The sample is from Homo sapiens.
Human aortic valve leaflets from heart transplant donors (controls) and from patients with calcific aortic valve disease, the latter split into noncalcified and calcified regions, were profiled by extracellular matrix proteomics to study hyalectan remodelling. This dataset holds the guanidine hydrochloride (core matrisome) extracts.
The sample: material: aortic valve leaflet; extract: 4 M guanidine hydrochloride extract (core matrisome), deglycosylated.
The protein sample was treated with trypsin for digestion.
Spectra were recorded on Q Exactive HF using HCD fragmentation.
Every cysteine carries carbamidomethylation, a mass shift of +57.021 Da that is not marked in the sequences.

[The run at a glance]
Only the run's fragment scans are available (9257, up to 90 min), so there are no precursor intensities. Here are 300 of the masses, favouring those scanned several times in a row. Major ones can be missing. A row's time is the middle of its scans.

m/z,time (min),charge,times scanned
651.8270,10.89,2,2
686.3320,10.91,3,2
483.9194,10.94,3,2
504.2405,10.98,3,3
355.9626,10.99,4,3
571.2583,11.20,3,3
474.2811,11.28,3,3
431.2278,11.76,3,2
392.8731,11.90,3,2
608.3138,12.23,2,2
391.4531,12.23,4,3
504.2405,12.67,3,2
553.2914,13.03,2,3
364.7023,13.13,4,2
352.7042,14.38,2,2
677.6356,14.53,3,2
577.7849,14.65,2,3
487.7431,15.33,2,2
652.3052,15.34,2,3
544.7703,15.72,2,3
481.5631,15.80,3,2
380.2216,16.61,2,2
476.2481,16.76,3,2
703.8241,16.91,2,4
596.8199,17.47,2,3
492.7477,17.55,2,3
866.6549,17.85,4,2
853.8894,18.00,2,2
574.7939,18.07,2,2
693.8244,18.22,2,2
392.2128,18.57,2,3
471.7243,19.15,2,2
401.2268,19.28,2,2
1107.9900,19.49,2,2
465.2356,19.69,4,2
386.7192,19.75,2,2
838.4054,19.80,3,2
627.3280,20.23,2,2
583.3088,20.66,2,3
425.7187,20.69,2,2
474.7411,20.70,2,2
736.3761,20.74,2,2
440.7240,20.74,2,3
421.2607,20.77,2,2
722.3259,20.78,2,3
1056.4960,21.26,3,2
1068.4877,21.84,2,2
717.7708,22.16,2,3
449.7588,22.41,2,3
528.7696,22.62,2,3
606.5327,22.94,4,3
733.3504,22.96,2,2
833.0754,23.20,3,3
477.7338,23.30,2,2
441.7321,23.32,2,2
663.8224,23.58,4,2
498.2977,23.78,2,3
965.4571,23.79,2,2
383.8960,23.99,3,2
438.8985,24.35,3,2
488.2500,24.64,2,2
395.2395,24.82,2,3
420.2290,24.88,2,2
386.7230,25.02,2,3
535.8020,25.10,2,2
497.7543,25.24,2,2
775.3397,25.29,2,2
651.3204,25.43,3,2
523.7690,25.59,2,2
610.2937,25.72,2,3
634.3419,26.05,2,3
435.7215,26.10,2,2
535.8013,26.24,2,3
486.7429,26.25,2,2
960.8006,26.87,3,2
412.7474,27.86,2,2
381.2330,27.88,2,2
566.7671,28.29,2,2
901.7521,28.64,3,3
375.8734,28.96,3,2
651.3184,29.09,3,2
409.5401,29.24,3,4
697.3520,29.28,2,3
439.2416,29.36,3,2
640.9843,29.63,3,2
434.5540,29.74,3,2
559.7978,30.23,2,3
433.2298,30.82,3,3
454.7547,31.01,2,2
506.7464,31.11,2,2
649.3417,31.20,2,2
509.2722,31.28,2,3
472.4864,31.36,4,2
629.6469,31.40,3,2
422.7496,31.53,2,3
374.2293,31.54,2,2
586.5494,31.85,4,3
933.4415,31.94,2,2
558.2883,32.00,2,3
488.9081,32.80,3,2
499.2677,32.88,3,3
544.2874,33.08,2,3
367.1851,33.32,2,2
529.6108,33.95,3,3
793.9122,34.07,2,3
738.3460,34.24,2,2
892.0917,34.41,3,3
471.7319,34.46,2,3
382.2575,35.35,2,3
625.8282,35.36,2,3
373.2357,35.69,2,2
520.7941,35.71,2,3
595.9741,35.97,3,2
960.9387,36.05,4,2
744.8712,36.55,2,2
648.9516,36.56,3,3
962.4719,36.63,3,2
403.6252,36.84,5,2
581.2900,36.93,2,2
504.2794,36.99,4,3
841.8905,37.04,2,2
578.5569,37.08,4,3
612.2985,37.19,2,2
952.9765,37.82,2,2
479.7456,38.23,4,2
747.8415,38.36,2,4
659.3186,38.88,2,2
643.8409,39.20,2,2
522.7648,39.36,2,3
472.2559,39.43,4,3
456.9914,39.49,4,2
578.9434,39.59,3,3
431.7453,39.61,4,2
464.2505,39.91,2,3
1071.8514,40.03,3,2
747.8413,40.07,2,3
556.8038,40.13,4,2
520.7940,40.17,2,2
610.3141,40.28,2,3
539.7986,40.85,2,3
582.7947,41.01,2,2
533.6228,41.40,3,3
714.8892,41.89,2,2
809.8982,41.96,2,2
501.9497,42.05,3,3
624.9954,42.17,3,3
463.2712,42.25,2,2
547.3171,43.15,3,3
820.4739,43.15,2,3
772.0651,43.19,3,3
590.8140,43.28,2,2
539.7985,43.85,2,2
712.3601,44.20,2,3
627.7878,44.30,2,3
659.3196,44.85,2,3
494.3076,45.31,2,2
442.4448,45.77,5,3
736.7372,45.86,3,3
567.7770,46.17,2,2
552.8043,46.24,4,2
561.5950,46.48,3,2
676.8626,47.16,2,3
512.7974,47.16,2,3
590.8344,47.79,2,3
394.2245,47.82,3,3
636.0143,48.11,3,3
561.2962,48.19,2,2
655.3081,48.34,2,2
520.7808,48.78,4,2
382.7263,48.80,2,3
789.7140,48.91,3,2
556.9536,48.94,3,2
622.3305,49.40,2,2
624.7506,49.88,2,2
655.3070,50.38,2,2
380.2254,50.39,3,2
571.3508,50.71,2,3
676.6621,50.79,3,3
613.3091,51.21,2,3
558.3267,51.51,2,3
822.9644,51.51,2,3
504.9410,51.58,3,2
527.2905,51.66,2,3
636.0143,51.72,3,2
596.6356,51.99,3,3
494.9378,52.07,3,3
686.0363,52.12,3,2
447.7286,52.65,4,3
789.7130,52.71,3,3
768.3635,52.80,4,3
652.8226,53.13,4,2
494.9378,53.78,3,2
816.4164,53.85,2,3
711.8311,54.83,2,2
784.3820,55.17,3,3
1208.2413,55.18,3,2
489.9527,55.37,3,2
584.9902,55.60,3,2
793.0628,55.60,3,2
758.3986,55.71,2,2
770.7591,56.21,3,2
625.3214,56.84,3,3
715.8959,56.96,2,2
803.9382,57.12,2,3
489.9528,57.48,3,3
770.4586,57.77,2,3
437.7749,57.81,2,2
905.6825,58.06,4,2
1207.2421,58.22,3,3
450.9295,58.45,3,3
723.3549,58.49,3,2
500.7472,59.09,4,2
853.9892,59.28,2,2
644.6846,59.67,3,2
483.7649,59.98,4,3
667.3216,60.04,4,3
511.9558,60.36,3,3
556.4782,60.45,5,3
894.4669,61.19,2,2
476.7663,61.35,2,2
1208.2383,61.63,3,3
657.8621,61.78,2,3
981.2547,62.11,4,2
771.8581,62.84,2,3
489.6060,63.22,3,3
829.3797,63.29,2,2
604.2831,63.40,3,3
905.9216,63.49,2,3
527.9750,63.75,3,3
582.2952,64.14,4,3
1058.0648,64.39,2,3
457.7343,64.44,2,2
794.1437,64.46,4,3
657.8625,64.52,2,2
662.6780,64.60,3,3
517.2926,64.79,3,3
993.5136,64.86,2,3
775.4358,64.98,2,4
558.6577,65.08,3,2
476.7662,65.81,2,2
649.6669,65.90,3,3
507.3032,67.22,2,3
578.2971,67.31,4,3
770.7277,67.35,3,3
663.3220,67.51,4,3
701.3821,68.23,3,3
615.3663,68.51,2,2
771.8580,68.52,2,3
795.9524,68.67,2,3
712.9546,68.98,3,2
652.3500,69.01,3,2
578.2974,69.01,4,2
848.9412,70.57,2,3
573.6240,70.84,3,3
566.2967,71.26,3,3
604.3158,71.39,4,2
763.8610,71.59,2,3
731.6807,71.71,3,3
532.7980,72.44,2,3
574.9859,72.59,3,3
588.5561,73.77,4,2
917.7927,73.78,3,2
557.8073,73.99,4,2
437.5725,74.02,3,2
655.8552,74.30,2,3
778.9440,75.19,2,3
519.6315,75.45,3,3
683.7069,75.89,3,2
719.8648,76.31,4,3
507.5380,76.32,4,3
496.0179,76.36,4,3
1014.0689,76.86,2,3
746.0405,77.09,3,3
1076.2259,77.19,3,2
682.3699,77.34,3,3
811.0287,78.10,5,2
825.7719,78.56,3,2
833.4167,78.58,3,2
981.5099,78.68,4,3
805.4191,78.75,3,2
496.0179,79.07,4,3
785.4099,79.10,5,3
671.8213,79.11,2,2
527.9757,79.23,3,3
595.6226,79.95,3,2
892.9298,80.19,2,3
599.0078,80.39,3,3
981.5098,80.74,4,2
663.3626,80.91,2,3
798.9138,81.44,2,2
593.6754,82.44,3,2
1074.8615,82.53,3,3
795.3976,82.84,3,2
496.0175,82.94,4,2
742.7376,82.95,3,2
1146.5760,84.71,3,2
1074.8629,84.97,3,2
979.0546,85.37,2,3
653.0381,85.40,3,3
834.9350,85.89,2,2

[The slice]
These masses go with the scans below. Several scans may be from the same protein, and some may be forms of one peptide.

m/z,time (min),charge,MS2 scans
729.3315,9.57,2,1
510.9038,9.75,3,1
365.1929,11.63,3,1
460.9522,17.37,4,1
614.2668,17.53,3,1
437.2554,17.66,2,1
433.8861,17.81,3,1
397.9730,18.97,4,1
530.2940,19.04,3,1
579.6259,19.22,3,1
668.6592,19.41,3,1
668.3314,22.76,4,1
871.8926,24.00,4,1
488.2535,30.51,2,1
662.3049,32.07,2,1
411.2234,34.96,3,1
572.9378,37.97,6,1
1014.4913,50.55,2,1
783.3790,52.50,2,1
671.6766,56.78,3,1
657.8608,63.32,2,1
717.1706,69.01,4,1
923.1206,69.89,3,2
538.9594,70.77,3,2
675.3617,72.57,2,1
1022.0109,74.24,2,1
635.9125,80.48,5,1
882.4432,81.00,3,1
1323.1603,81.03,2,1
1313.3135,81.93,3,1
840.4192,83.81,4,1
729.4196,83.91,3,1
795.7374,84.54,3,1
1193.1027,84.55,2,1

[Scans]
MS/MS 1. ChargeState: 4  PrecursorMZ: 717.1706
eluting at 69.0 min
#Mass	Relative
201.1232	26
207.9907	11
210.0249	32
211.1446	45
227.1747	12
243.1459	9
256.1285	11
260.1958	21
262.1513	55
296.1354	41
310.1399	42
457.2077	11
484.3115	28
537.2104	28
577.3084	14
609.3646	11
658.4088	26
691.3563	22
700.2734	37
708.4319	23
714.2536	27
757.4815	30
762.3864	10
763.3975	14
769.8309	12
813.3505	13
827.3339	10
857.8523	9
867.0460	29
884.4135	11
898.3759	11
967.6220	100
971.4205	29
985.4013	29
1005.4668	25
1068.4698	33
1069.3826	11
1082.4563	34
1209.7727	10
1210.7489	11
Marked peaks:
ion	m/z
y9+	967.6220
b3+	296.1354
y7+	757.4815
y17++	867.0460
y9++	484.3115
y6+	658.4088
b10+	1005.4668
b7+	691.3563
y2+	260.1958
b15-H2O++	763.3975
b6+	577.3084
int(GTP)	256.1285
y12+	1209.7727
b8+	762.3864
int(GGK)	243.1459
What it could be:
1. HGTPLANAQDKPILSLGGKPLVGLEVIK (prob. 90%)
Protein: Fibronectin type III domain-containing protein 1 (FNDC1, Q4ZHG4)

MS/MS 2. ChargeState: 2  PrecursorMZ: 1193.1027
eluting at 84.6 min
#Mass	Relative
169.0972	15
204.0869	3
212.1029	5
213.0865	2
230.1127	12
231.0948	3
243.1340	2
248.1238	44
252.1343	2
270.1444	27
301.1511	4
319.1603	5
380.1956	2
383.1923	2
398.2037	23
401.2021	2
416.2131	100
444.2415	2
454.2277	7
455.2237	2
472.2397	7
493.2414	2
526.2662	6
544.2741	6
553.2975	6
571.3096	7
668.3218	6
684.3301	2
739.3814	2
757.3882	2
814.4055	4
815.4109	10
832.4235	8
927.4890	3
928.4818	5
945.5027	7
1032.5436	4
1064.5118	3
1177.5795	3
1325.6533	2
Marked peaks:
ion	m/z
y4+	416.2131
y2+	248.1238
int(PAT)	270.1444
y4-H2O+	398.2037
int(PA)	169.0972
b3+	230.1127
b8+	832.4235
b9+	945.5027
b5-H2O+	454.2277
b6+	571.3096
b5+	472.2397
b6-H2O+	553.2975
y5+	544.2741
b7-NH3+	668.3218
y5-H2O+	526.2662
b3-H2O+	212.1029
y3+	319.1603
b9-NH3+	928.4818
b10+	1032.5436
b8-H2O+	814.4055
y3-H2O+	301.1511
y2-NH3+	231.0948
b11-H2O+	1177.5795
b9-H2O+	927.4890
int(PAT-H2O)	252.1343
int(EL)	243.1340
y7-H2O+	684.3301
b12-NH3+	1325.6533
a5+	444.2415
int(GTEL)	401.2021
What it could be:
1. AGTELVNFLSYFVELGTQPATQ (prob. 99%)
Protein: Apolipoprotein A-II (APOA2, P02652)

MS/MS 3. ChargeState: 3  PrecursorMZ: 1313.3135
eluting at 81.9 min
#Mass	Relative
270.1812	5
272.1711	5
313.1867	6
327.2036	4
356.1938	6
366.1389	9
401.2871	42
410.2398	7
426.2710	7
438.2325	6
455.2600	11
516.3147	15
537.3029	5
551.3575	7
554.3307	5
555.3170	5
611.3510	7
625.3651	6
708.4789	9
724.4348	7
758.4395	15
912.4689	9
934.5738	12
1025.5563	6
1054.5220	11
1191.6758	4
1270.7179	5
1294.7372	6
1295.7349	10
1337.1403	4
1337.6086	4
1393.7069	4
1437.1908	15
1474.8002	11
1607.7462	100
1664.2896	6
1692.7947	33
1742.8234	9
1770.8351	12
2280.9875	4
Marked peaks: none
What it could be: unassigned

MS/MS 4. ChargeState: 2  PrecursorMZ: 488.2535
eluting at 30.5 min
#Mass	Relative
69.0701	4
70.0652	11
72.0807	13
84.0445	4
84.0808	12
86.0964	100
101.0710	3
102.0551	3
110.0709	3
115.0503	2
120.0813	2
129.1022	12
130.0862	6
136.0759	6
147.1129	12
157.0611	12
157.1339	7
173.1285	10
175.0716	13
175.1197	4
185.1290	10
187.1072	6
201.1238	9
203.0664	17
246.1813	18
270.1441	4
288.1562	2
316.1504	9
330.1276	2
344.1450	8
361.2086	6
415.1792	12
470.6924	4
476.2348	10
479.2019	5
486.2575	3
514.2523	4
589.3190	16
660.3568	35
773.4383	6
Marked peaks:
ion	m/z
imm. L/I	86.0964
y6+	660.3568
y2+	246.1813
b2+	203.0664
y5+	589.3190
imm. V	72.0807
a2+	175.0716
y1+	147.1129
imm. K-NH3	84.0808
int(AIDD)	415.1792
y1-H2O+	129.1022
int(IA)	185.1290
y4+	476.2348
b3+	316.1504
int(IDD)	344.1450
int(IA-CO)	157.1339
y7+	773.4383
y1-NH3+	130.0862
y3+	361.2086
int(DDV)	330.1276
a3+	288.1562
What it could be:
1. SDIAIDDVK (prob. 99%)
Protein: MAM domain-containing protein 2 (MAMDC2, Q7Z304)

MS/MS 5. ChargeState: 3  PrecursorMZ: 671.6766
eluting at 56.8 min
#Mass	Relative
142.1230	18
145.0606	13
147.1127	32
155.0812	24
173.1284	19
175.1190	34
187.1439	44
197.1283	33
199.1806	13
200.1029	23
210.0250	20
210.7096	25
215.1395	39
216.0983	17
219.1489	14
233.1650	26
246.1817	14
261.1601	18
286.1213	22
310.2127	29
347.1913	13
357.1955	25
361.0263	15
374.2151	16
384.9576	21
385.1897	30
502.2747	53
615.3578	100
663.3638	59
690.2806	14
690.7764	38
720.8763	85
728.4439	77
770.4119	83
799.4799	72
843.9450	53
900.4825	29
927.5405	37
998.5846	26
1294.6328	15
Marked peaks:
ion	m/z
y5+	615.3578
y6+	728.4439
y7+	799.4799
y4+	502.2747
y8+	927.5405
y1+	175.1190
b4+	385.1897
y9+	998.5846
a4+	357.1955
b2+	155.0812
b3+	286.1213
y3+	374.2151
What it could be:
1. GPMVSAQESQAQAILQQAR (prob. 99%)
Protein: Collagen alpha-1(V) chain (COL5A1, P20908)

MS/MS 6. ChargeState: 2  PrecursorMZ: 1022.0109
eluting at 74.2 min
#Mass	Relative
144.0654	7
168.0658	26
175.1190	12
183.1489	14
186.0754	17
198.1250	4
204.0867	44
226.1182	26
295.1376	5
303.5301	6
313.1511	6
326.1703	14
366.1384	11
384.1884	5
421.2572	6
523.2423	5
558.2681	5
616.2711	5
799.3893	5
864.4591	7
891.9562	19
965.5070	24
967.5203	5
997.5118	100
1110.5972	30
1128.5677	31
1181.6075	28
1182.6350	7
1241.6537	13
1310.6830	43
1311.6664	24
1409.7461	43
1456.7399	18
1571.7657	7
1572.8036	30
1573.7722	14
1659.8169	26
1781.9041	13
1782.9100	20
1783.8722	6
Marked peaks:
ion	m/z
y8+	997.5118
y12+	1409.7461
y11+	1310.6830
y13+	1572.8036
y9+	1110.5972
int(PQ)	226.1182
y1+	175.1190
int(PQS)	313.1511
y4+	558.2681
b6-H2O+	616.2711
b4+	384.1884
int(PQ-CO)	198.1250
What it could be:
1. TGPQSYVEALPTIQGYYR (prob. 90%)
Protein: Fibronectin type III domain-containing protein 1 (FNDC1, Q4ZHG4)

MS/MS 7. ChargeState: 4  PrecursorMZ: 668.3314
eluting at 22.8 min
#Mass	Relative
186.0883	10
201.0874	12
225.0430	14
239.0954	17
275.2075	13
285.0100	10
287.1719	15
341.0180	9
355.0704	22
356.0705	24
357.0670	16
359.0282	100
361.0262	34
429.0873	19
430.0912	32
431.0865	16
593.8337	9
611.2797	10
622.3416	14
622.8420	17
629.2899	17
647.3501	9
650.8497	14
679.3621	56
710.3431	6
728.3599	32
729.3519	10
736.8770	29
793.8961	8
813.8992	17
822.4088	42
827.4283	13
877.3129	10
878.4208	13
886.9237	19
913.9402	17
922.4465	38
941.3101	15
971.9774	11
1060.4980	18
Marked peaks:
ion	m/z
y15++	679.3621
y18++	822.4088
y20++	922.4465
b8+	728.3599
y16++	736.8770
y19++	886.9237
y13++ isotope	622.8420
y20-NH3++	913.9402
y18-NH3++	813.8992
b7+	629.2899
y14++	650.8497
y13++	622.3416
b9+	827.4283
y19-NH3++	878.4208
y2+	275.2075
int(AE)	201.0874
y21++	971.9774
b7-H2O+	611.2797
int(GQ)	186.0883
y12++	593.8337
y17++	793.8961
b8-H2O+	710.3431
What it could be:
1. ASGVEGQVVAEGNDGGGGAGRPSLGSEKK (prob. 90%)
Protein: Coiled-coil domain-containing protein 80 (CCDC80, Q76M96)

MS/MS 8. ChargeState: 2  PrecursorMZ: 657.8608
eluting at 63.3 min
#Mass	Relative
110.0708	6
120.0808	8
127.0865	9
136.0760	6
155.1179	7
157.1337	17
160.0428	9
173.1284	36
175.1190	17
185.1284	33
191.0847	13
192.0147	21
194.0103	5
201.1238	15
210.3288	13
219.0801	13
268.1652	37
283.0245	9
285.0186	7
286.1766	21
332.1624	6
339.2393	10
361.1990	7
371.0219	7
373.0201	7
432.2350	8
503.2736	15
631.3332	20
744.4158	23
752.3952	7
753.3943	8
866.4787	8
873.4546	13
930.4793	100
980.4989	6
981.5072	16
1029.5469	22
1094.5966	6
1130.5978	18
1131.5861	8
Marked peaks:
ion	m/z
y8+	930.4793
b3-H2O+	268.1652
int(TV-CO)	173.1284
b2+	185.1284
y6+	744.4158
y9+	1029.5469
b3+	286.1766
y5+	631.3332
y10+	1130.5978
y1+	175.1190
a2+	157.1337
y4+	503.2736
int(TV)	201.1238
y7+	873.4546
y3+	432.2350
y2+	361.1990
What it could be:
1. LATVGELQAAWR (prob. 99%)
Protein: Versican core protein (VCAN, P13611)

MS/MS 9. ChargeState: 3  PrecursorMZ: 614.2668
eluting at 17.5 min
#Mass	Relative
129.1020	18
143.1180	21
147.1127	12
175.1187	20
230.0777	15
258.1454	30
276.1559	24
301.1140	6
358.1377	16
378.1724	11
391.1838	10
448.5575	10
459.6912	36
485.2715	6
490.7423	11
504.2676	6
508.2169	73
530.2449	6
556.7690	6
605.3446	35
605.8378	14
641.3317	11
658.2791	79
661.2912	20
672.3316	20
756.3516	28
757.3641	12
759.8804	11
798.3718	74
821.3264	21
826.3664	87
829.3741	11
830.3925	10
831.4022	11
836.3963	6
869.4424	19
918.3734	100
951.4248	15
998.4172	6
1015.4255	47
Marked peaks:
ion	m/z
y7+	918.3734
b8+	826.3664
b6+	658.2791
a8+	798.3718
y8++	508.2169
y8+	1015.4255
y7++	459.6912
y6+	821.3264
y5+	661.2912
y1+	175.1187
b7++	378.1724
y4+	530.2449
What it could be:
1. ERDEAGPAPPCMMHSR (prob. 99%)
Protein: Tubulointerstitial nephritis antigen-like (TINAGL1, Q9GZM7)

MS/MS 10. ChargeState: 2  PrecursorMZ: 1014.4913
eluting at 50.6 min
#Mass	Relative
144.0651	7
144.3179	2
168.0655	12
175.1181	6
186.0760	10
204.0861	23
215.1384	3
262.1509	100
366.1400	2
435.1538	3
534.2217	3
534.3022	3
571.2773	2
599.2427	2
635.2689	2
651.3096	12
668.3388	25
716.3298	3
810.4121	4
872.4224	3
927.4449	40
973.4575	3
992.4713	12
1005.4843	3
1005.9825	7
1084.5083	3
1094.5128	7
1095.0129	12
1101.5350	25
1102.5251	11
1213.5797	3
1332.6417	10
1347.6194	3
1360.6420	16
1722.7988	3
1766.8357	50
Marked peaks:
ion	m/z
y2+	262.1509
y6+	668.3388
y10+	1101.5350
y6-NH3+	651.3096
y1+	175.1181
b6+	810.4121
y9+	973.4575
y10-NH3+	1084.5083
y8+	872.4224
b2+	215.1384
b4+	534.3022
y5+	571.2773
What it could be:
1. TLYRFEN(+0.98)QTGFPPPDSR with an M+2 precursor (prob. 80%)
2. TLYRFENQTGFPPPDSR with an M+3 precursor (prob. 5%)
A deamidated peptide is hard to tell from a heavier isotope of the unmodified one.
Protein: Versican core protein (VCAN, P13611)

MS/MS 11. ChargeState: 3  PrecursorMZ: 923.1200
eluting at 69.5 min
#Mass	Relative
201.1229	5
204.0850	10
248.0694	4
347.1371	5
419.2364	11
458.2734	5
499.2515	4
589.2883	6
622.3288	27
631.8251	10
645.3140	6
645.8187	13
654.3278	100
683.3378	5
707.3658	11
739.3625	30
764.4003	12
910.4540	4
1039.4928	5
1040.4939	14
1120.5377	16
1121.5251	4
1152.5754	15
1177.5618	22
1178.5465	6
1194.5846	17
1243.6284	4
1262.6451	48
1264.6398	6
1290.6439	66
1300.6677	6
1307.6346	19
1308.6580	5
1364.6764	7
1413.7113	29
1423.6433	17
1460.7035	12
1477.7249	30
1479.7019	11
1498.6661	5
Marked peaks:
ion	m/z
y11++	654.3278
b14+	1290.6439
a14+	1262.6451
y13++	739.3625
y13+	1477.7249
y13-CH4SO+	1413.7113
y11-CH4SO++	622.3288
b13+	1177.5618
y11+	1307.6346
y10+	1194.5846
b12+	1120.5377
b14++	645.8187
b16+	1460.7035
b8+	764.4003
y13-CH4SO++	707.3658
y3+	419.2364
y12+	1364.6764
b13++	589.2883
y12-CH4SO+	1300.6677
y11-H2O++	645.3140
What it could be:
1. GPP(+15.99)GRP(+15.99)GLP(+15.99)GADGLP(+15.99)GP(+15.99)P(+15.99)GTMLM(+15.99)LPFR (prob. 15%)
2. GPP(+15.99)GRP(+15.99)GLP(+15.99)GADGLP(+15.99)GP(+15.99)P(+15.99)GTM(+15.99)LMLPFR (prob. 10%)
3. GPP(+15.99)GRP(+15.99)GLP(+15.99)GADGLP(+15.99)GPP(+15.99)GTM(+15.99)LM(+15.99)LPFR (prob. 5%)
Too few site-determining ions to place the modification firmly.
Protein: Collagen alpha-1(V) chain (COL5A1, P20908) (or a close relative), if the peptide is right

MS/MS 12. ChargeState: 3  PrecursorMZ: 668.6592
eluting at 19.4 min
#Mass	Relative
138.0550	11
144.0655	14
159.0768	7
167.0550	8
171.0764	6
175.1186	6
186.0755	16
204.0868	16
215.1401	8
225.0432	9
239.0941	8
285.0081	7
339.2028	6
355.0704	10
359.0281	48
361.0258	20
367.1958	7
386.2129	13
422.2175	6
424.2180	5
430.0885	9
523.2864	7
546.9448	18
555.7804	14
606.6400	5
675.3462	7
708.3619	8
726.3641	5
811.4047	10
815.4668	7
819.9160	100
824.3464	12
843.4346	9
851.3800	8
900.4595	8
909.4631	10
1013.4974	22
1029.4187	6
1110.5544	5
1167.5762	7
Marked peaks: none
What it could be: no reliable match

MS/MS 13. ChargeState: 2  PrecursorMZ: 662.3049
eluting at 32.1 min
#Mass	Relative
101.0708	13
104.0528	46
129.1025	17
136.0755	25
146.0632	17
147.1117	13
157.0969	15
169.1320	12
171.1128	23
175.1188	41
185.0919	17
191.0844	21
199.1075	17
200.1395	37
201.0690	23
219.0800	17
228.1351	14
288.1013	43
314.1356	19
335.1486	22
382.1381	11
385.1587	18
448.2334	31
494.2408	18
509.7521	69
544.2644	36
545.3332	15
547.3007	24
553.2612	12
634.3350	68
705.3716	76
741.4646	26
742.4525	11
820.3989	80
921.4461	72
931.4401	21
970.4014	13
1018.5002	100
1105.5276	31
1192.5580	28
Marked peaks:
ion	m/z
y9+	1018.5002
y7+	820.3989
y6+	705.3716
y8+	921.4461
y9++	509.7521
y5+	634.3350
imm. M	104.0528
b3-H2O+	288.1013
y1+	175.1188
y10-H2O++	544.2644
y10+	1105.5276
y3+	448.2334
y11+	1192.5580
y4+	547.3007
int(PT-CO)	171.1128
b2-H2O+	201.0690
y2+	335.1486
a2+	191.0844
int(PTD)	314.1356
b4-H2O+	385.1587
int(SP)	185.0919
b2+	219.0800
int(PT)	199.1075
int(SP-CO)	157.0969
y10++	553.2612
What it could be:
1. MSSPTDASVICR (prob. 99%)
Protein: Sushi domain-containing protein 2 (SUSD2, Q9UGT4)

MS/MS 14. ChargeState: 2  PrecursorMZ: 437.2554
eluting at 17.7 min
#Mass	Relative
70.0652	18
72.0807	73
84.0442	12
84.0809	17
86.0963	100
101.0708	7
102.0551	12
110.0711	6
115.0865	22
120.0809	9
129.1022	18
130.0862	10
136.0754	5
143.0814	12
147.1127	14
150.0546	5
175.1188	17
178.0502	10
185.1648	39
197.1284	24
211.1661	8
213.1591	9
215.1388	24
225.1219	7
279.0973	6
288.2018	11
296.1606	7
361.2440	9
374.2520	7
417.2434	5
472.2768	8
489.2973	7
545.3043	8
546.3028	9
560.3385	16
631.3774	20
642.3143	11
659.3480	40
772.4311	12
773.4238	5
Marked peaks:
ion	m/z
imm. L/I	86.0963
a2+	215.1388
y6+	631.3774
y1-H2O+	129.1022
imm. K-NH3	84.0809
y5+	560.3385
y1+	147.1127
a1+	102.0551
imm. E-H2O	84.0442
y1-NH3+	130.0862
y3+	361.2440
y4-NH3+	472.2768
b3-H2O+	296.1606
y4+	489.2973
imm. Q	101.0708
b2-H2O+	225.1219
What it could be:
1. ELAAQTIK (prob. 99%)
Protein: Inter-alpha-trypsin inhibitor heavy chain H1 (ITIH1, P19827)
Looks chimeric with: VLNQELR/2 at m/z 436.25, with y1+ 175.1188, b2+ 213.1591, y2+ 288.2018, y3+ 417.2434, y4+ 545.3043, y5+ 659.3480, y6+ 772.4311

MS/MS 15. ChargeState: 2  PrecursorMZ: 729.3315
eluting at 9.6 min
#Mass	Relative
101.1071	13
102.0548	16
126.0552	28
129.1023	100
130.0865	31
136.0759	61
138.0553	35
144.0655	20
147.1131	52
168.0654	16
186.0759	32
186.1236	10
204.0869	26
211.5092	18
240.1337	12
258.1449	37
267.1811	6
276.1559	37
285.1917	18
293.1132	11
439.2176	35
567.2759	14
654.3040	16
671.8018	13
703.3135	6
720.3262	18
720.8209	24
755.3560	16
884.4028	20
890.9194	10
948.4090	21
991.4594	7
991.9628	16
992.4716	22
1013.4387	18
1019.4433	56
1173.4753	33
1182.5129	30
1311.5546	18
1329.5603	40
Marked peaks:
ion	m/z
y1-H2O+	129.1023
imm. Y	136.0759
b10+	1019.4433
y1+	147.1131
y12+	1329.5603
y2+	276.1559
y2-H2O+	258.1449
y3+	439.2176
y10+	1173.4753
y1-NH3+	130.0865
b11+	1182.5129
precursor-NH3++	720.8209
b9+	948.4090
y8+	884.4028
y9+	1013.4387
b3+	285.1917
b12+	1311.5546
precursor-H2O++	720.3262
y6+	654.3040
imm. E	102.0548
y7+	755.3560
y5+	567.2759
a1+	101.1071
int(YE)	293.1132
b2+	186.1236
b6+	703.3135
b3-H2O+	267.1811
What it could be:
1. KGVCEETSGAYEK (prob. 99%)
Protein: Protein AMBP (AMBP, P02760)

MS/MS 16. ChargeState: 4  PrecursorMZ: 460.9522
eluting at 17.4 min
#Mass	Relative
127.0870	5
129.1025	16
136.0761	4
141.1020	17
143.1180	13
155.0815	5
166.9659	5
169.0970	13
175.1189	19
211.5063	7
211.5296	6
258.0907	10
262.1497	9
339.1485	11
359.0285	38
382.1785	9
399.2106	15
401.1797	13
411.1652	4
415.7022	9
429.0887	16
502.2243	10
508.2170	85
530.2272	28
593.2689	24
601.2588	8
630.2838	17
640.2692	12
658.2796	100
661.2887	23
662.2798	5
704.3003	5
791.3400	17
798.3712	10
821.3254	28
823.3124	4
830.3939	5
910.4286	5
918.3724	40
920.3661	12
Same neutral mass as scan 9, at another charge and at about the same time. Recurring here: that scan's b6+, y1+, y5+, y6+, y7+ and y8++.
Marked peaks:
ion	m/z
b6+	658.2796
y8++	508.2170
y7+	918.3724
b4+	530.2272
y6+	821.3254
y5+	661.2887
y1+	175.1189
int(PA-CO)	141.1020
a6+	630.2838
y3+	399.2106
int(PA)	169.0970
b3+	401.1797
b6-H2O+	640.2692
y8+++	339.1485
int(PC)	258.0907
b10-NH3++	502.2243
y2+	262.1497
y3-NH3+	382.1785
b5+	601.2588
int(GP)	155.0815
int(GP-CO)	127.0870
y6++	411.1652
What it could be:
1. ERDEAGPAPPCMMHSR (prob. 99%)
Protein: Tubulointerstitial nephritis antigen-like (TINAGL1, Q9GZM7)

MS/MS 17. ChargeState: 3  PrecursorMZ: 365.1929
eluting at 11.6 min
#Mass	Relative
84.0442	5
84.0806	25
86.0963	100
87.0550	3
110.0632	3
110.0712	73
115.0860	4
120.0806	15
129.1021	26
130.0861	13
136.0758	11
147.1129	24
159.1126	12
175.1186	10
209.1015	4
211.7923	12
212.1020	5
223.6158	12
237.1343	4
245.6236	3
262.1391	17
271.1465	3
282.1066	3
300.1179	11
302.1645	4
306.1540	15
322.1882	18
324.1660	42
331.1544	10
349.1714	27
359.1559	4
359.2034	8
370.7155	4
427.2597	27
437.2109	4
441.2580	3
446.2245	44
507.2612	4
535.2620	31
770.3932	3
Marked peaks:
ion	m/z
imm. L/I	86.0963
imm. H	110.0712
y4+	446.2245
b3+	324.1660
b5+	535.2620
y3+	349.1714
y1-H2O+	129.1021
imm. K-NH3	84.0806
y1+	147.1129
y2+	262.1391
b3-H2O+	306.1540
y1-NH3+	130.0861
y4++	223.6158
a2+	159.1126
int(PSD)	300.1179
int(PN)	212.1020
int(VH)	237.1343
imm. N	87.0550
int(PSD-H2O)	282.1066
What it could be:
1. SVHPNLPSDK (prob. 99%)
Protein: Sorbin and SH3 domain-containing protein 1 (SORBS1, Q9BX66)

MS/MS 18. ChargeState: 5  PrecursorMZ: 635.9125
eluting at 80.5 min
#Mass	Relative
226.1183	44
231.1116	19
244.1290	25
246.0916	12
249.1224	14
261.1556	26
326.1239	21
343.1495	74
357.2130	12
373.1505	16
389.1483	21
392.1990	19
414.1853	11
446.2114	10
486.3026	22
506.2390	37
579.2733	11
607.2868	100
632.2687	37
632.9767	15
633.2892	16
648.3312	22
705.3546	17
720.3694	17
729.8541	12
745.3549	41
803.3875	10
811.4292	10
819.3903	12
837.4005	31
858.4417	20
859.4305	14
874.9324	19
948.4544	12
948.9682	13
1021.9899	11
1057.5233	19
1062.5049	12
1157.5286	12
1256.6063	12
Marked peaks:
ion	m/z
y5+	607.2868
b2-H2O+	226.1183
b6+	745.3549
b5+	632.2687
y4+	506.2390
y2+	261.1556
b2+	244.1290
int(ICD)	389.1483
b7+	858.4417
b15++	874.9324
y3+	392.1990
b18++	1057.5233
b18+++	705.3546
y6+	720.3694
b16++	948.4544
int(NM)	246.0916
b3+	357.2130
b17++	1021.9899
What it could be:
1. DKICDLLVANNHFAHFFAPQN(+0.98)LTNMNK with an M+2 precursor (prob. 55%)
2. DKICDLLVANNHFAHFFAPQNLTNMNK with an M+3 precursor (prob. 20%)
3. DKICDLLVANNHFAHFFAPQ(+0.98)NLTNMNK with an M+2 precursor (prob. 10%)
A deamidated peptide is hard to tell from a heavier isotope of the unmodified one.
Protein: Inter-alpha-trypsin inhibitor heavy chain H1 (ITIH1, P19827)

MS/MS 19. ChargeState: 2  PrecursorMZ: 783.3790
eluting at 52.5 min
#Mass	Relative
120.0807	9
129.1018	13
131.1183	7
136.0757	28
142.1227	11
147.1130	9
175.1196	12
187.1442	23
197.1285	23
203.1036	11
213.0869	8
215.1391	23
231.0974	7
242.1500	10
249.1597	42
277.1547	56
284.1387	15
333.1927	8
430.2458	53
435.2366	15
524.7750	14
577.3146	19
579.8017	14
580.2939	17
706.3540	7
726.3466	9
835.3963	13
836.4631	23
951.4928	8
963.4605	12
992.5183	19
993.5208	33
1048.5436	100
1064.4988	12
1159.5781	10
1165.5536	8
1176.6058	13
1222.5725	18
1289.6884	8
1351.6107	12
Marked peaks:
ion	m/z
y3+	430.2458
b2+	215.1391
b2-H2O+	197.1285
a2+	187.1442
y4+	577.3146
y10+	1222.5725
y6+	835.3963
y1-H2O+	129.1018
y8+	1064.4988
y11+	1351.6107
y7+	963.4605
imm. F	120.0807
y1+	147.1130
y2+	333.1927
y9+	1165.5536
y5+	706.3540
What it could be:
1. ITEGTTQEEFPWK (prob. 99%)
Protein: Versican core protein (VCAN, P13611)

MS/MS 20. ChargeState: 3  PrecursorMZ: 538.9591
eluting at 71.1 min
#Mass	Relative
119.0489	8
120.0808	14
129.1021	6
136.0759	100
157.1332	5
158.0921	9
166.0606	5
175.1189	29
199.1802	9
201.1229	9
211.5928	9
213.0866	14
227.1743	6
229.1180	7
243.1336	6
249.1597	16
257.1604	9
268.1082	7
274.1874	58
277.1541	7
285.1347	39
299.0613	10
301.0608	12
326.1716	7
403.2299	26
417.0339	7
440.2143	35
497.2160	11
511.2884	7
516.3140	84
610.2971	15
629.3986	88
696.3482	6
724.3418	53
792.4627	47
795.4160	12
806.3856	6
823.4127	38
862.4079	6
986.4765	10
Marked peaks:
ion	m/z
imm. Y	136.0759
y5+	629.3986
y4+	516.3140
y2+	274.1874
b6+	724.3418
y6+	792.4627
b2+	285.1347
b7+	823.4127
int(PDIN)	440.2143
y1+	175.1189
y3+	403.2299
int(YI-CO)	249.1597
b5+	610.2971
imm. F	120.0808
int(PD)	213.0866
a7+	795.4160
b4+	497.2160
b8+	986.4765
int(II-CO)	199.1802
y2-NH3+	257.1604
y1-NH3+	158.0921
int(DI-CO)	201.1229
int(DI)	229.1180
int(YI)	277.1541
int(PDI)	326.1716
int(IE)	243.1336
int(II)	227.1743
b7-NH3+	806.3856
a6+	696.3482
What it could be:
1. FHPDINVYIIEVR (prob. 99%)
Protein: Versican core protein (VCAN, P13611)

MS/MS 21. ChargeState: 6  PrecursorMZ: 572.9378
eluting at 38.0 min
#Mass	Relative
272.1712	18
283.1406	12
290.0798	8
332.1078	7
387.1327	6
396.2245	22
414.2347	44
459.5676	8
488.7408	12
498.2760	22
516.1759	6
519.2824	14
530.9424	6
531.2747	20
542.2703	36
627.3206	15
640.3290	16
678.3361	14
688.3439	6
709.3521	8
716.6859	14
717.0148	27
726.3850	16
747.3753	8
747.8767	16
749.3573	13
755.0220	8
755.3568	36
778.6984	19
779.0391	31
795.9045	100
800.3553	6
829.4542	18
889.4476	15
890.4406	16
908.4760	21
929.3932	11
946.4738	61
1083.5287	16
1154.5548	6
Marked peaks:
ion	m/z
y14++	795.9045
y8+	946.4738
int(GDKL)	414.2347
y9++	542.2703
y21+++ isotope	779.0391
y19+++ isotope	717.0148
y4+	498.2760
y16++	908.4760
y21+++	778.6984
y9+	1083.5287
y6+	726.3850
y7+	889.4476
y5+	627.3206
y19+++	716.6859
y18+++	678.3361
y13++	747.3753
y6-NH3+	709.3521
y20+++	755.0220
int(EC)	290.0798
int(PEC)	387.1327
y10+	1154.5548
y14+++	530.9424
int(PECE)	516.1759
What it could be:
1. AVGDKLPECEADDGCPKPPEIAHGYVEHSVR (prob. 90%)
Protein: Haptoglobin (HP, P00738)

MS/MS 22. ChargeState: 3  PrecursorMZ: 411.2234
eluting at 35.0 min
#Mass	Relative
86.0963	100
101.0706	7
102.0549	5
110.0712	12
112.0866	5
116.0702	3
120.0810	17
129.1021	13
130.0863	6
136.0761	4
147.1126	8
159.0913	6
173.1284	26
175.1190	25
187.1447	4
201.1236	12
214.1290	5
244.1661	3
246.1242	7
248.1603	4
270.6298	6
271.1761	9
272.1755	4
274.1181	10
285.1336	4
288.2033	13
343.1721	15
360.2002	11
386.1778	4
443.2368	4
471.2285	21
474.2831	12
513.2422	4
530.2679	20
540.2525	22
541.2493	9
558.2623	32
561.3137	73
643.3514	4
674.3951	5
Marked peaks:
ion	m/z
imm. L/I	86.0963
y4+	561.3137
b5+	558.2623
int(SI-CO)	173.1284
y1+	175.1190
b5-H2O+	540.2525
b4+	471.2285
a5+	530.2679
b3+	343.1721
y2+	288.2033
int(SI)	201.1236
y3+	474.2831
int(SW)	274.1181
y2-NH3+	271.1761
int(SW-CO)	246.1242
imm. Q	101.0706
imm. W	159.0913
b5-H2O++	270.6298
b2+	214.1290
y5+	674.3951
imm. R-NH3	112.0866
imm. E	102.0549
a4+	443.2368
What it could be:
1. RGEQSISWLR (prob. 99%)
Protein: MAM domain-containing protein 2 (MAMDC2, Q7Z304)

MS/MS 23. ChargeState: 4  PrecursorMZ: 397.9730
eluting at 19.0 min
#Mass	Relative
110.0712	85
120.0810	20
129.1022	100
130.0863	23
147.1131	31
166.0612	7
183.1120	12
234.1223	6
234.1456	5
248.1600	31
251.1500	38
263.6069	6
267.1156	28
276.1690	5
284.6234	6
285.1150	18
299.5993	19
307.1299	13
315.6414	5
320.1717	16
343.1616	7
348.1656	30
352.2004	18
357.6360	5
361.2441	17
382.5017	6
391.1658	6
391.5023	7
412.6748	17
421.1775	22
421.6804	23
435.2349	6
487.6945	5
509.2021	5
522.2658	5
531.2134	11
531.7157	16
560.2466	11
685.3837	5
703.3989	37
Marked peaks:
ion	m/z
y1-H2O+	129.1022
imm. H	110.0712
b2+	251.1500
y7+	703.3989
y2+	248.1600
y1+	147.1131
y1-NH3+	130.0863
imm. F	120.0810
b3+	352.2004
y3+	361.2441
int(PSSA)	343.1616
b4-H2O+	435.2349
int(FK)	276.1690
y7-H2O+	685.3837
b5-H2O+	522.2658
What it could be:
1. LHTTSAFKPSSAITK (prob. 90%)
Protein: Versican core protein (VCAN, P13611)

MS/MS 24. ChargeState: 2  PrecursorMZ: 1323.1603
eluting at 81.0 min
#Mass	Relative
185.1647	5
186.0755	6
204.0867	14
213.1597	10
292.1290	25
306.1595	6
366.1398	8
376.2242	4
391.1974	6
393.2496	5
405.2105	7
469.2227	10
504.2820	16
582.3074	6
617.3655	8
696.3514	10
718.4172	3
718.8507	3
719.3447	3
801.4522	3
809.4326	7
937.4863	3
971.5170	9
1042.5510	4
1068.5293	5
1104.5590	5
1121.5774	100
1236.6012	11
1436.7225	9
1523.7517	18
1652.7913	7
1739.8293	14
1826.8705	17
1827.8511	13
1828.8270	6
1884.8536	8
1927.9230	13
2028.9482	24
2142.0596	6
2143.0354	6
Marked peaks:
ion	m/z
y9+	1121.5774
int(YQ)	292.1290
y18+	2028.9482
y13+	1523.7517
y16+	1826.8705
b4+	504.2820
y15+	1739.8293
y17+	1927.9230
y10+	1236.6012
b2+	213.1597
y5+	696.3514
y3+	469.2227
y12+	1436.7225
b5+	617.3655
y6+	809.4326
y14+	1652.7913
int(YQI)	405.2105
int(VYQ)	391.1974
y19+	2142.0596
y2+	306.1595
y4+	582.3074
a2+	185.1647
b10-H2O+	1104.5590
b3+	376.2242
y7+	937.4863
b7-H2O+	801.4522
b6+	718.4172
What it could be:
1. LVYQITTSSESLSDPSQLNLYMR (prob. 99%)
Protein: MAM domain-containing protein 2 (MAMDC2, Q7Z304)

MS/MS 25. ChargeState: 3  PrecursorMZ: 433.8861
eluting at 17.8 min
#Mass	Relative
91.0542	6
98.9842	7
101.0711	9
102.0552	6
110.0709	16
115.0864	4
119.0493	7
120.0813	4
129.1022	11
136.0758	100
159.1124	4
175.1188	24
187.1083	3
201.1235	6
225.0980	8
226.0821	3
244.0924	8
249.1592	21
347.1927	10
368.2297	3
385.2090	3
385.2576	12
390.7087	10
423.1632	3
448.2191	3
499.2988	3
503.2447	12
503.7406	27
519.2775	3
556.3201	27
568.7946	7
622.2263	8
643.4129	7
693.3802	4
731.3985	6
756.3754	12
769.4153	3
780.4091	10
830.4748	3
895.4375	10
Marked peaks:
ion	m/z
imm. Y	136.0758
y5+	556.3201
y9-NH3++	503.7406
y1+	175.1188
a2+	249.1592
imm. H	110.0709
y9-H2O++	503.2447
y3+	385.2576
y7+	780.4091
y7++	390.7087
y8+	895.4375
y6++	347.1927
imm. Q	101.0711
int(QD)	244.0924
int(SH)	225.0980
y10++	568.7946
y6+	693.3802
y4+	499.2988
y3-NH3+	368.2297
y8++	448.2191
What it could be:
1. YLQDSHGNPLR (prob. 99%)
Protein: Fibronectin type III domain-containing protein 1 (FNDC1, Q4ZHG4)

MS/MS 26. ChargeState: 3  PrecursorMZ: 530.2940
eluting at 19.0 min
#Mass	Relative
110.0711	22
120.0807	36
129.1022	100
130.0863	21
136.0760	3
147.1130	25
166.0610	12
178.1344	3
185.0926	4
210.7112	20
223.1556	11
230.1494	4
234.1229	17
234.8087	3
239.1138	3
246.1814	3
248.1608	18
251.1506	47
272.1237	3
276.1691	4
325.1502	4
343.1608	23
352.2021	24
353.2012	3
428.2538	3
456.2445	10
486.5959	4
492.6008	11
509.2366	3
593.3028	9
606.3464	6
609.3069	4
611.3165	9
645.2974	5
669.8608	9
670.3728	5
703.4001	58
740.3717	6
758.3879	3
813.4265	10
The same neutral mass as scan 23, at another charge and at about the same time. Shared peaks include that scan's b2+, b3+, y1+, y2+ and y7+.
Marked peaks:
ion	m/z
y1-H2O+	129.1022
y7+	703.4001
b2+	251.1506
imm. F	120.0807
y1+	147.1130
b3+	352.2021
int(PSSA)	343.1608
imm. H	110.0711
y1-NH3+	130.0863
y2+	248.1608
y14+++	492.6008
a2+	223.1556
int(PSSAI)	456.2445
b6-H2O+	593.3028
b6+	611.3165
y6+	606.3464
b7-H2O+	740.3717
int(FK)	276.1691
int(PS)	185.0926
y2-H2O+	230.1494
int(HT)	239.1138
int(PSS)	272.1237
b7+	758.3879
What it could be:
1. LHTTSAFKPSSAITK (prob. 99%)
Protein: Versican core protein (VCAN, P13611)

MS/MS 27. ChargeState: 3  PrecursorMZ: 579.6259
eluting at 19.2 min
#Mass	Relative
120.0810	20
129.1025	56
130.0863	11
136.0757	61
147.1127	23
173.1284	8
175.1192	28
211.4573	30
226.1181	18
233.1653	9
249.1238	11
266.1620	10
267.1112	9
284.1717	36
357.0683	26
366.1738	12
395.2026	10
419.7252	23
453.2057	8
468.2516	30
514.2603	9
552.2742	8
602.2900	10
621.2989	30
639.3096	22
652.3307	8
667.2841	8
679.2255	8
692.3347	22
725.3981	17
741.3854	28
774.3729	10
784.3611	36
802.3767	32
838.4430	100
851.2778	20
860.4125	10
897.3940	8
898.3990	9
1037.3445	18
Marked peaks:
ion	m/z
y8+	838.4430
imm. Y	136.0757
y1-H2O+	129.1025
y2+	284.1717
b7-H2O+	784.3611
b7+	802.3767
b6-H2O+	621.2989
y9++	468.2516
y7+	741.3854
y1+	147.1127
y8++	419.7252
b6+	639.3096
int(PGA)	226.1181
b3+	366.1738
y4-NH3++	249.1238
y1-NH3+	130.0863
y2-H2O+	266.1620
a7+	774.3729
y3-H2O+	395.2026
int(EH)	267.1112
y4+	514.2603
b4+	453.2057
b5+	552.2742
What it could be:
1. IDHSVSYPPGAVTEHK (prob. 99%)
Protein: Versican core protein (VCAN, P13611)

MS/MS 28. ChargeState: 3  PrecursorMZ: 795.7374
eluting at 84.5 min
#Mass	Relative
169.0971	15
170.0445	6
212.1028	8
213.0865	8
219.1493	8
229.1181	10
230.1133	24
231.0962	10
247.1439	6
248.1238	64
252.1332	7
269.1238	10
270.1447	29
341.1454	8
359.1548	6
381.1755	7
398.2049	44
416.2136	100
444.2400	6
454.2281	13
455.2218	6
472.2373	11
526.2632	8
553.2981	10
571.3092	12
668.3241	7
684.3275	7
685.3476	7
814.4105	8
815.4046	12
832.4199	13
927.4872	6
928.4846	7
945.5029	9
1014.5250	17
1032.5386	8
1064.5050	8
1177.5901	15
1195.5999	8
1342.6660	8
Same neutral mass as scan 2, in a different charge state and at about the same time. The peaks in common include that scan's b3+, b5+, b6+, b8+, b9+, b10+, y2+ and y4+.
Marked peaks:
ion	m/z
y4+	416.2136
y2+	248.1238
y4-H2O+	398.2049
int(PAT)	270.1447
b3+	230.1133
b10-H2O+	1014.5250
int(PA)	169.0971
b11-H2O+	1177.5901
b5-H2O+	454.2281
b8+	832.4199
b6+	571.3092
b5+	472.2373
b6-H2O+	553.2981
y2-NH3+	231.0962
int(VE)	229.1181
b9+	945.5029
y5-H2O+	526.2632
b10+	1032.5386
b11+	1195.5999
int(FV-CO)	219.1493
b12+	1342.6660
b4-H2O+	341.1454
b3-H2O+	212.1028
b8-H2O+	814.4105
b7+	685.3476
int(PAT-H2O)	252.1332
b7-NH3+	668.3241
b9-NH3+	928.4846
y7-H2O+	684.3275
int(FV)	247.1439
b4+	359.1548
b9-H2O+	927.4872
What it could be:
1. AGTELVNFLSYFVELGTQPATQ (prob. 99%)
Protein: Apolipoprotein A-II (APOA2, P02652)

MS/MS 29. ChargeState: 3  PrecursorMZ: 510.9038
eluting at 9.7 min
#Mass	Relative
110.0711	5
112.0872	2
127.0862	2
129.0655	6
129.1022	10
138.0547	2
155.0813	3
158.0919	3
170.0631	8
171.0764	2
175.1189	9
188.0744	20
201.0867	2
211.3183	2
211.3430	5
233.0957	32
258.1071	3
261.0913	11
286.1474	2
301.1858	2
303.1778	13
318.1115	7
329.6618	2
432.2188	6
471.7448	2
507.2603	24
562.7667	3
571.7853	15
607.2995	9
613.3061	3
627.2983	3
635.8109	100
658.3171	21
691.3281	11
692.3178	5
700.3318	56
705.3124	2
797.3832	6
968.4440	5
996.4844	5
Marked peaks:
ion	m/z
y12++	635.8109
y13++	700.3318
a2+	233.0957
y9++	507.2603
y6+	658.3171
y10++	571.7853
y3+	303.1778
b2+	261.0913
y13-H2O++	691.3281
y1+	175.1189
y11++	607.2995
b3+	318.1115
int(GA)	129.0655
y4+	432.2188
y7-NH3+	797.3832
y9-NH3+	996.4844
int(EGA)	258.1071
y12-NH3++	627.2983
y1-NH3+	158.0919
y8++	471.7448
int(AE)	201.0867
y6++	329.6618
imm. R-NH3	112.0872
What it could be:
1. MEGAEAQRPEEAGR (prob. 99%)
Protein: Pentraxin-related protein PTX3 (PTX3, P26022)

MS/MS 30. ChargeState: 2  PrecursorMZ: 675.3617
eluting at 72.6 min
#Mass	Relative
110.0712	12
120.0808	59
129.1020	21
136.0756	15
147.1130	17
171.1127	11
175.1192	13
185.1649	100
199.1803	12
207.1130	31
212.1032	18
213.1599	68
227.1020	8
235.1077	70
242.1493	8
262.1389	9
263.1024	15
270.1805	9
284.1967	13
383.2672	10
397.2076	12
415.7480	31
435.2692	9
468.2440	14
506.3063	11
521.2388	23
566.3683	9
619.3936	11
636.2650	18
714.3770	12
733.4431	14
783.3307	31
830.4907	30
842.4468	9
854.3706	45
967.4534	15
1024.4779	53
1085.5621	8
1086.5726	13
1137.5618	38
Marked peaks:
ion	m/z
a2+	185.1649
int(FD-CO)	235.1077
b2+	213.1599
imm. F	120.0808
y9+	1024.4779
y7+	854.3706
y10+	1137.5618
y6+	783.3307
y4+	521.2388
y1-H2O+	129.1020
y5+	636.2650
y1+	147.1130
y8+	967.4534
int(FD)	263.1024
int(IIG)	284.1967
int(IG)	171.1127
b4+	383.2672
y2+	262.1389
int(GLA)	242.1493
What it could be:
1. VIIGLAFDCVDK (prob. 99%)
Protein: Nidogen-1 (NID1, P14543)

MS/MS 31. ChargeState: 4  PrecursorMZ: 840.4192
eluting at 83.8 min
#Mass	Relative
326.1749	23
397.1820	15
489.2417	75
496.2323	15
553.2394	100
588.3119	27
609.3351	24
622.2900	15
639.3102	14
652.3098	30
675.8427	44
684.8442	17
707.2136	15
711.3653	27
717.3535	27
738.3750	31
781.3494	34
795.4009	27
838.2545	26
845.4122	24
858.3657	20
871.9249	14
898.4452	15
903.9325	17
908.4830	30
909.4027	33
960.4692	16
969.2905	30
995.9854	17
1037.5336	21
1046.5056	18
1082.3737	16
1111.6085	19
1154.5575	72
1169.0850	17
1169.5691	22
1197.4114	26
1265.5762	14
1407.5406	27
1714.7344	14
Marked peaks:
ion	m/z
y9+	1154.5575
y6-H2O+	717.3535
b7+	845.4122
b18++	1046.5056
b8+	960.4692
y7+	898.4452
y5+	622.2900
What it could be:
1. RPNGEKYDPDSILYLCLGIQQYLFENGR (prob. 60%)
Protein: Zinc finger MYM-type protein 4 (ZMYM4, Q5VZL5), if the peptide is right

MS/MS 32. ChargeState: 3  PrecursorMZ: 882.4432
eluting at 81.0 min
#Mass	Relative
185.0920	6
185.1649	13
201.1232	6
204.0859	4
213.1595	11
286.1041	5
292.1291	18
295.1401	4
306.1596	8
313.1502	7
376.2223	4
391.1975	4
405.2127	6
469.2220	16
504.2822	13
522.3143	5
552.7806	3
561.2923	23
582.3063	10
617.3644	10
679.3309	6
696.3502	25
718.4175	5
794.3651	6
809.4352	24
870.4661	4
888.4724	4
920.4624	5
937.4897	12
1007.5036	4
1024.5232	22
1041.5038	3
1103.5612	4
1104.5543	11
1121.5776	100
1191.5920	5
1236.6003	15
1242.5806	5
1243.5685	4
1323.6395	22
The same neutral mass as scan 24, at another charge and at about the same time. Recurring here: scan 24's y2+, y3+, y4+, y5+, y6+, y7+, y9+ and y10+.
Marked peaks:
ion	m/z
y9+	1121.5776
y5+	696.3502
y6+	809.4352
y9++	561.2923
y11+	1323.6395
y8+	1024.5232
int(YQ)	292.1291
y3+	469.2220
y10+	1236.6003
a2+	185.1649
b4+	504.2822
y7+	937.4897
b2+	213.1595
b10-H2O+	1104.5543
b5+	617.3644
y4+	582.3063
y2+	306.1596
int(PSQ)	313.1502
int(PS)	185.0920
int(SL)	201.1232
int(YQI)	405.2127
b6+	718.4175
b11-H2O+	1191.5920
y7-NH3+	920.4624
int(VYQ)	391.1975
b3+	376.2223
y8-NH3+	1007.5036
int(PSQ-H2O)	295.1401
y9-H2O+	1103.5612
y9-NH3++	552.7806
What it could be:
1. LVYQITTSSESLSDPSQLNLYMR (prob. 99%)
Protein: MAM domain-containing protein 2 (MAMDC2, Q7Z304)

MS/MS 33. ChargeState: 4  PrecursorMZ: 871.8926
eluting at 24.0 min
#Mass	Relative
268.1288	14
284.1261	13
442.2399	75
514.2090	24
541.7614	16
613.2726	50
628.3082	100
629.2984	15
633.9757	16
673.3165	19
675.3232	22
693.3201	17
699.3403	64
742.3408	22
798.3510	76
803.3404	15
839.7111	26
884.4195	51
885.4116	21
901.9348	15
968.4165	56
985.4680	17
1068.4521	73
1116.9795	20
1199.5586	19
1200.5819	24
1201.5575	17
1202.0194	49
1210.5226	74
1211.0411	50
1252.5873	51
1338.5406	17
Marked peaks:
ion	m/z
y6+	628.3082
b8+	798.3510
y4+	442.2399
b22++	1068.4521
y7+	699.3403
b10+	968.4165
y13+	1252.5873
y9+	884.4195
b6+	613.2726
b25++	1202.0194
y26+++	839.7111
y14++	675.3232
b23++	1116.9795
y10+	985.4680
y11++	541.7614
int(P(+15.99)GP)	268.1288
int(EGP)	284.1261
What it could be:
1. GDFGHVGQP(+15.99)GPP(+15.99)GEDGERGAEGPP(+15.99)GPTGQAGEP(+15.99)GPR (prob. 35%)
Protein: Collagen alpha-3(V) chain (COL5A3, P25940), if the peptide is right

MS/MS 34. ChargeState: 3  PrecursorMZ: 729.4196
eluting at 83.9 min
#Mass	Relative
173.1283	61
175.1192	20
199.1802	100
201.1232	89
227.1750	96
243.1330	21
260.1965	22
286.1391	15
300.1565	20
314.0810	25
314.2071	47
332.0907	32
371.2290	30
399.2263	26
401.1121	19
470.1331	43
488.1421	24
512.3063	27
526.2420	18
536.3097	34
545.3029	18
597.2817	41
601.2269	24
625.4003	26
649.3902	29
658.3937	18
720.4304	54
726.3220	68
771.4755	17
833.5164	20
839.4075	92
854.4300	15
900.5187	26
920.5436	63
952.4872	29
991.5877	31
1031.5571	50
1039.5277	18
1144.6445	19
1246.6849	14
Marked peaks:
ion	m/z
a2+	199.1802
b2+	227.1750
y8+	920.5436
y6+	720.4304
y4+	536.3097
y9+	991.5877
y3-H2O+	371.2290
y5+	649.3902
b6+	625.4003
int(IEGV)	399.2263
y2+	260.1965
int(IEG)	300.1565
y7+	833.5164
int(EGV)	286.1391
y12-NH3+	1246.6849
What it could be:
1. ILIEGVLGQGNTASIALFEIK (prob. 90%)
Protein: MAM domain-containing protein 2 (MAMDC2, Q7Z304)
Looks chimeric with: TVLIMELINNVAK/2 at m/z 729.42, with b2+ 201.1232, b3+ 314.2071, y5+ 545.3029, y6+ 658.3937, y7+ 771.4755, y8+ 900.5187, y9+ 1031.5571, y10+ 1144.6445

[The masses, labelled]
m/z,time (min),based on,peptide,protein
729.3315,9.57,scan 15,KGVCEETSGAYEK,AMBP
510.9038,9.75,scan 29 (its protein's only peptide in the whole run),MEGAEAQRPEEAGR,PTX3 (rests on one peptide)
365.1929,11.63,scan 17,SVHPNLPSDK,SORBS1
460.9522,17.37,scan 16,ERDEAGPAPPCMMHSR,TINAGL1
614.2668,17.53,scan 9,ERDEAGPAPPCMMHSR,TINAGL1
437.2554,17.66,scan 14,ELAAQTIK,ITIH1
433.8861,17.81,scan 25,YLQDSHGNPLR,FNDC1
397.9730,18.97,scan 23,LHTTSAFKPSSAITK,VCAN
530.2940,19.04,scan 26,LHTTSAFKPSSAITK,VCAN
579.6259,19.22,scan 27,IDHSVSYPPGAVTEHK,VCAN
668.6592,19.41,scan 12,unknown,-
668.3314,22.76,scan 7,ASGVEGQVVAEGNDGGGGAGRPSLGSEKK,CCDC80
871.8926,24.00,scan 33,GDFGHVGQP(+15.99)GPP(+15.99)GEDGERGAEGPP(+15.99)GPTGQAGEP(+15.99)GPR (only a guess),"COL5A3, if the peptide is right"
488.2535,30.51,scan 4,SDIAIDDVK,MAMDC2
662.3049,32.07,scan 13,MSSPTDASVICR,SUSD2
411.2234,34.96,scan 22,RGEQSISWLR,MAMDC2
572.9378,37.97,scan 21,AVGDKLPECEADDGCPKPPEIAHGYVEHSVR,HP
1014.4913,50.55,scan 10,TLYRFEN(+0.98)QTGFPPPDSR with an M+2 precursor (uncertain),VCAN
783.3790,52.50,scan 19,ITEGTTQEEFPWK,VCAN
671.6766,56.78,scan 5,GPMVSAQESQAQAILQQAR,COL5A1
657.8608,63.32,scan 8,LATVGELQAAWR,VCAN
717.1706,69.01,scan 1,HGTPLANAQDKPILSLGGKPLVGLEVIK,FNDC1
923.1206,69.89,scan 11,GPP(+15.99)GRP(+15.99)GLP(+15.99)GADGLP(+15.99)GP(+15.99)P(+15.99)GTMLM(+15.99)LPFR (only a guess),"COL5A1 (or a close relative), if the peptide is right"
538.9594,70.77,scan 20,FHPDINVYIIEVR,VCAN
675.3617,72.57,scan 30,VIIGLAFDCVDK,NID1
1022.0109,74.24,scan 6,TGPQSYVEALPTIQGYYR,FNDC1
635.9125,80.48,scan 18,DKICDLLVANNHFAHFFAPQN(+0.98)LTNMNK with an M+2 precursor (uncertain),ITIH1
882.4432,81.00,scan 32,LVYQITTSSESLSDPSQLNLYMR,MAMDC2
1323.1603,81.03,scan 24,LVYQITTSSESLSDPSQLNLYMR,MAMDC2
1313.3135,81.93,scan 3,unknown,-
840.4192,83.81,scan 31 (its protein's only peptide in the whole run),RPNGEKYDPDSILYLCLGIQQYLFENGR (uncertain),"ZMYM4, if the peptide is right (rests on one peptide)"
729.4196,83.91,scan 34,ILIEGVLGQGNTASIALFEIK,MAMDC2
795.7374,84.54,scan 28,AGTELVNFLSYFVELGTQPATQ,APOA2
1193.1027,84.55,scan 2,AGTELVNFLSYFVELGTQPATQ,APOA2

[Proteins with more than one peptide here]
- Scans 1, 6 and 25: 3 peptides of Fibronectin type III domain-containing protein 1 (FNDC1, Q4ZHG4). These scans cover residues 1372-1382, 1414-1441 and 1843-1860 of its 1894 residues.
- Scans 4, 22, 24, 32 and 34: 4 peptides of MAM domain-containing protein 2 (MAMDC2, Q7Z304). These scans cover residues 83-105, 141-161, 616-625 and 650-658 of its 686 residues.
- Scans 8, 10, 19, 20, 23, 26 and 27: 6 peptides of Versican core protein (VCAN, P13611). These scans cover residues 277-288, 324-340, 1026-1038, 1098-1113, 1217-1231 and 1318-1330 of its 3396 residues.
- Scans 14 and 18: 2 peptides of Inter-alpha-trypsin inhibitor heavy chain H1 (ITIH1, P19827). These scans cover residues 215-222 and 265-291 of its 911 residues.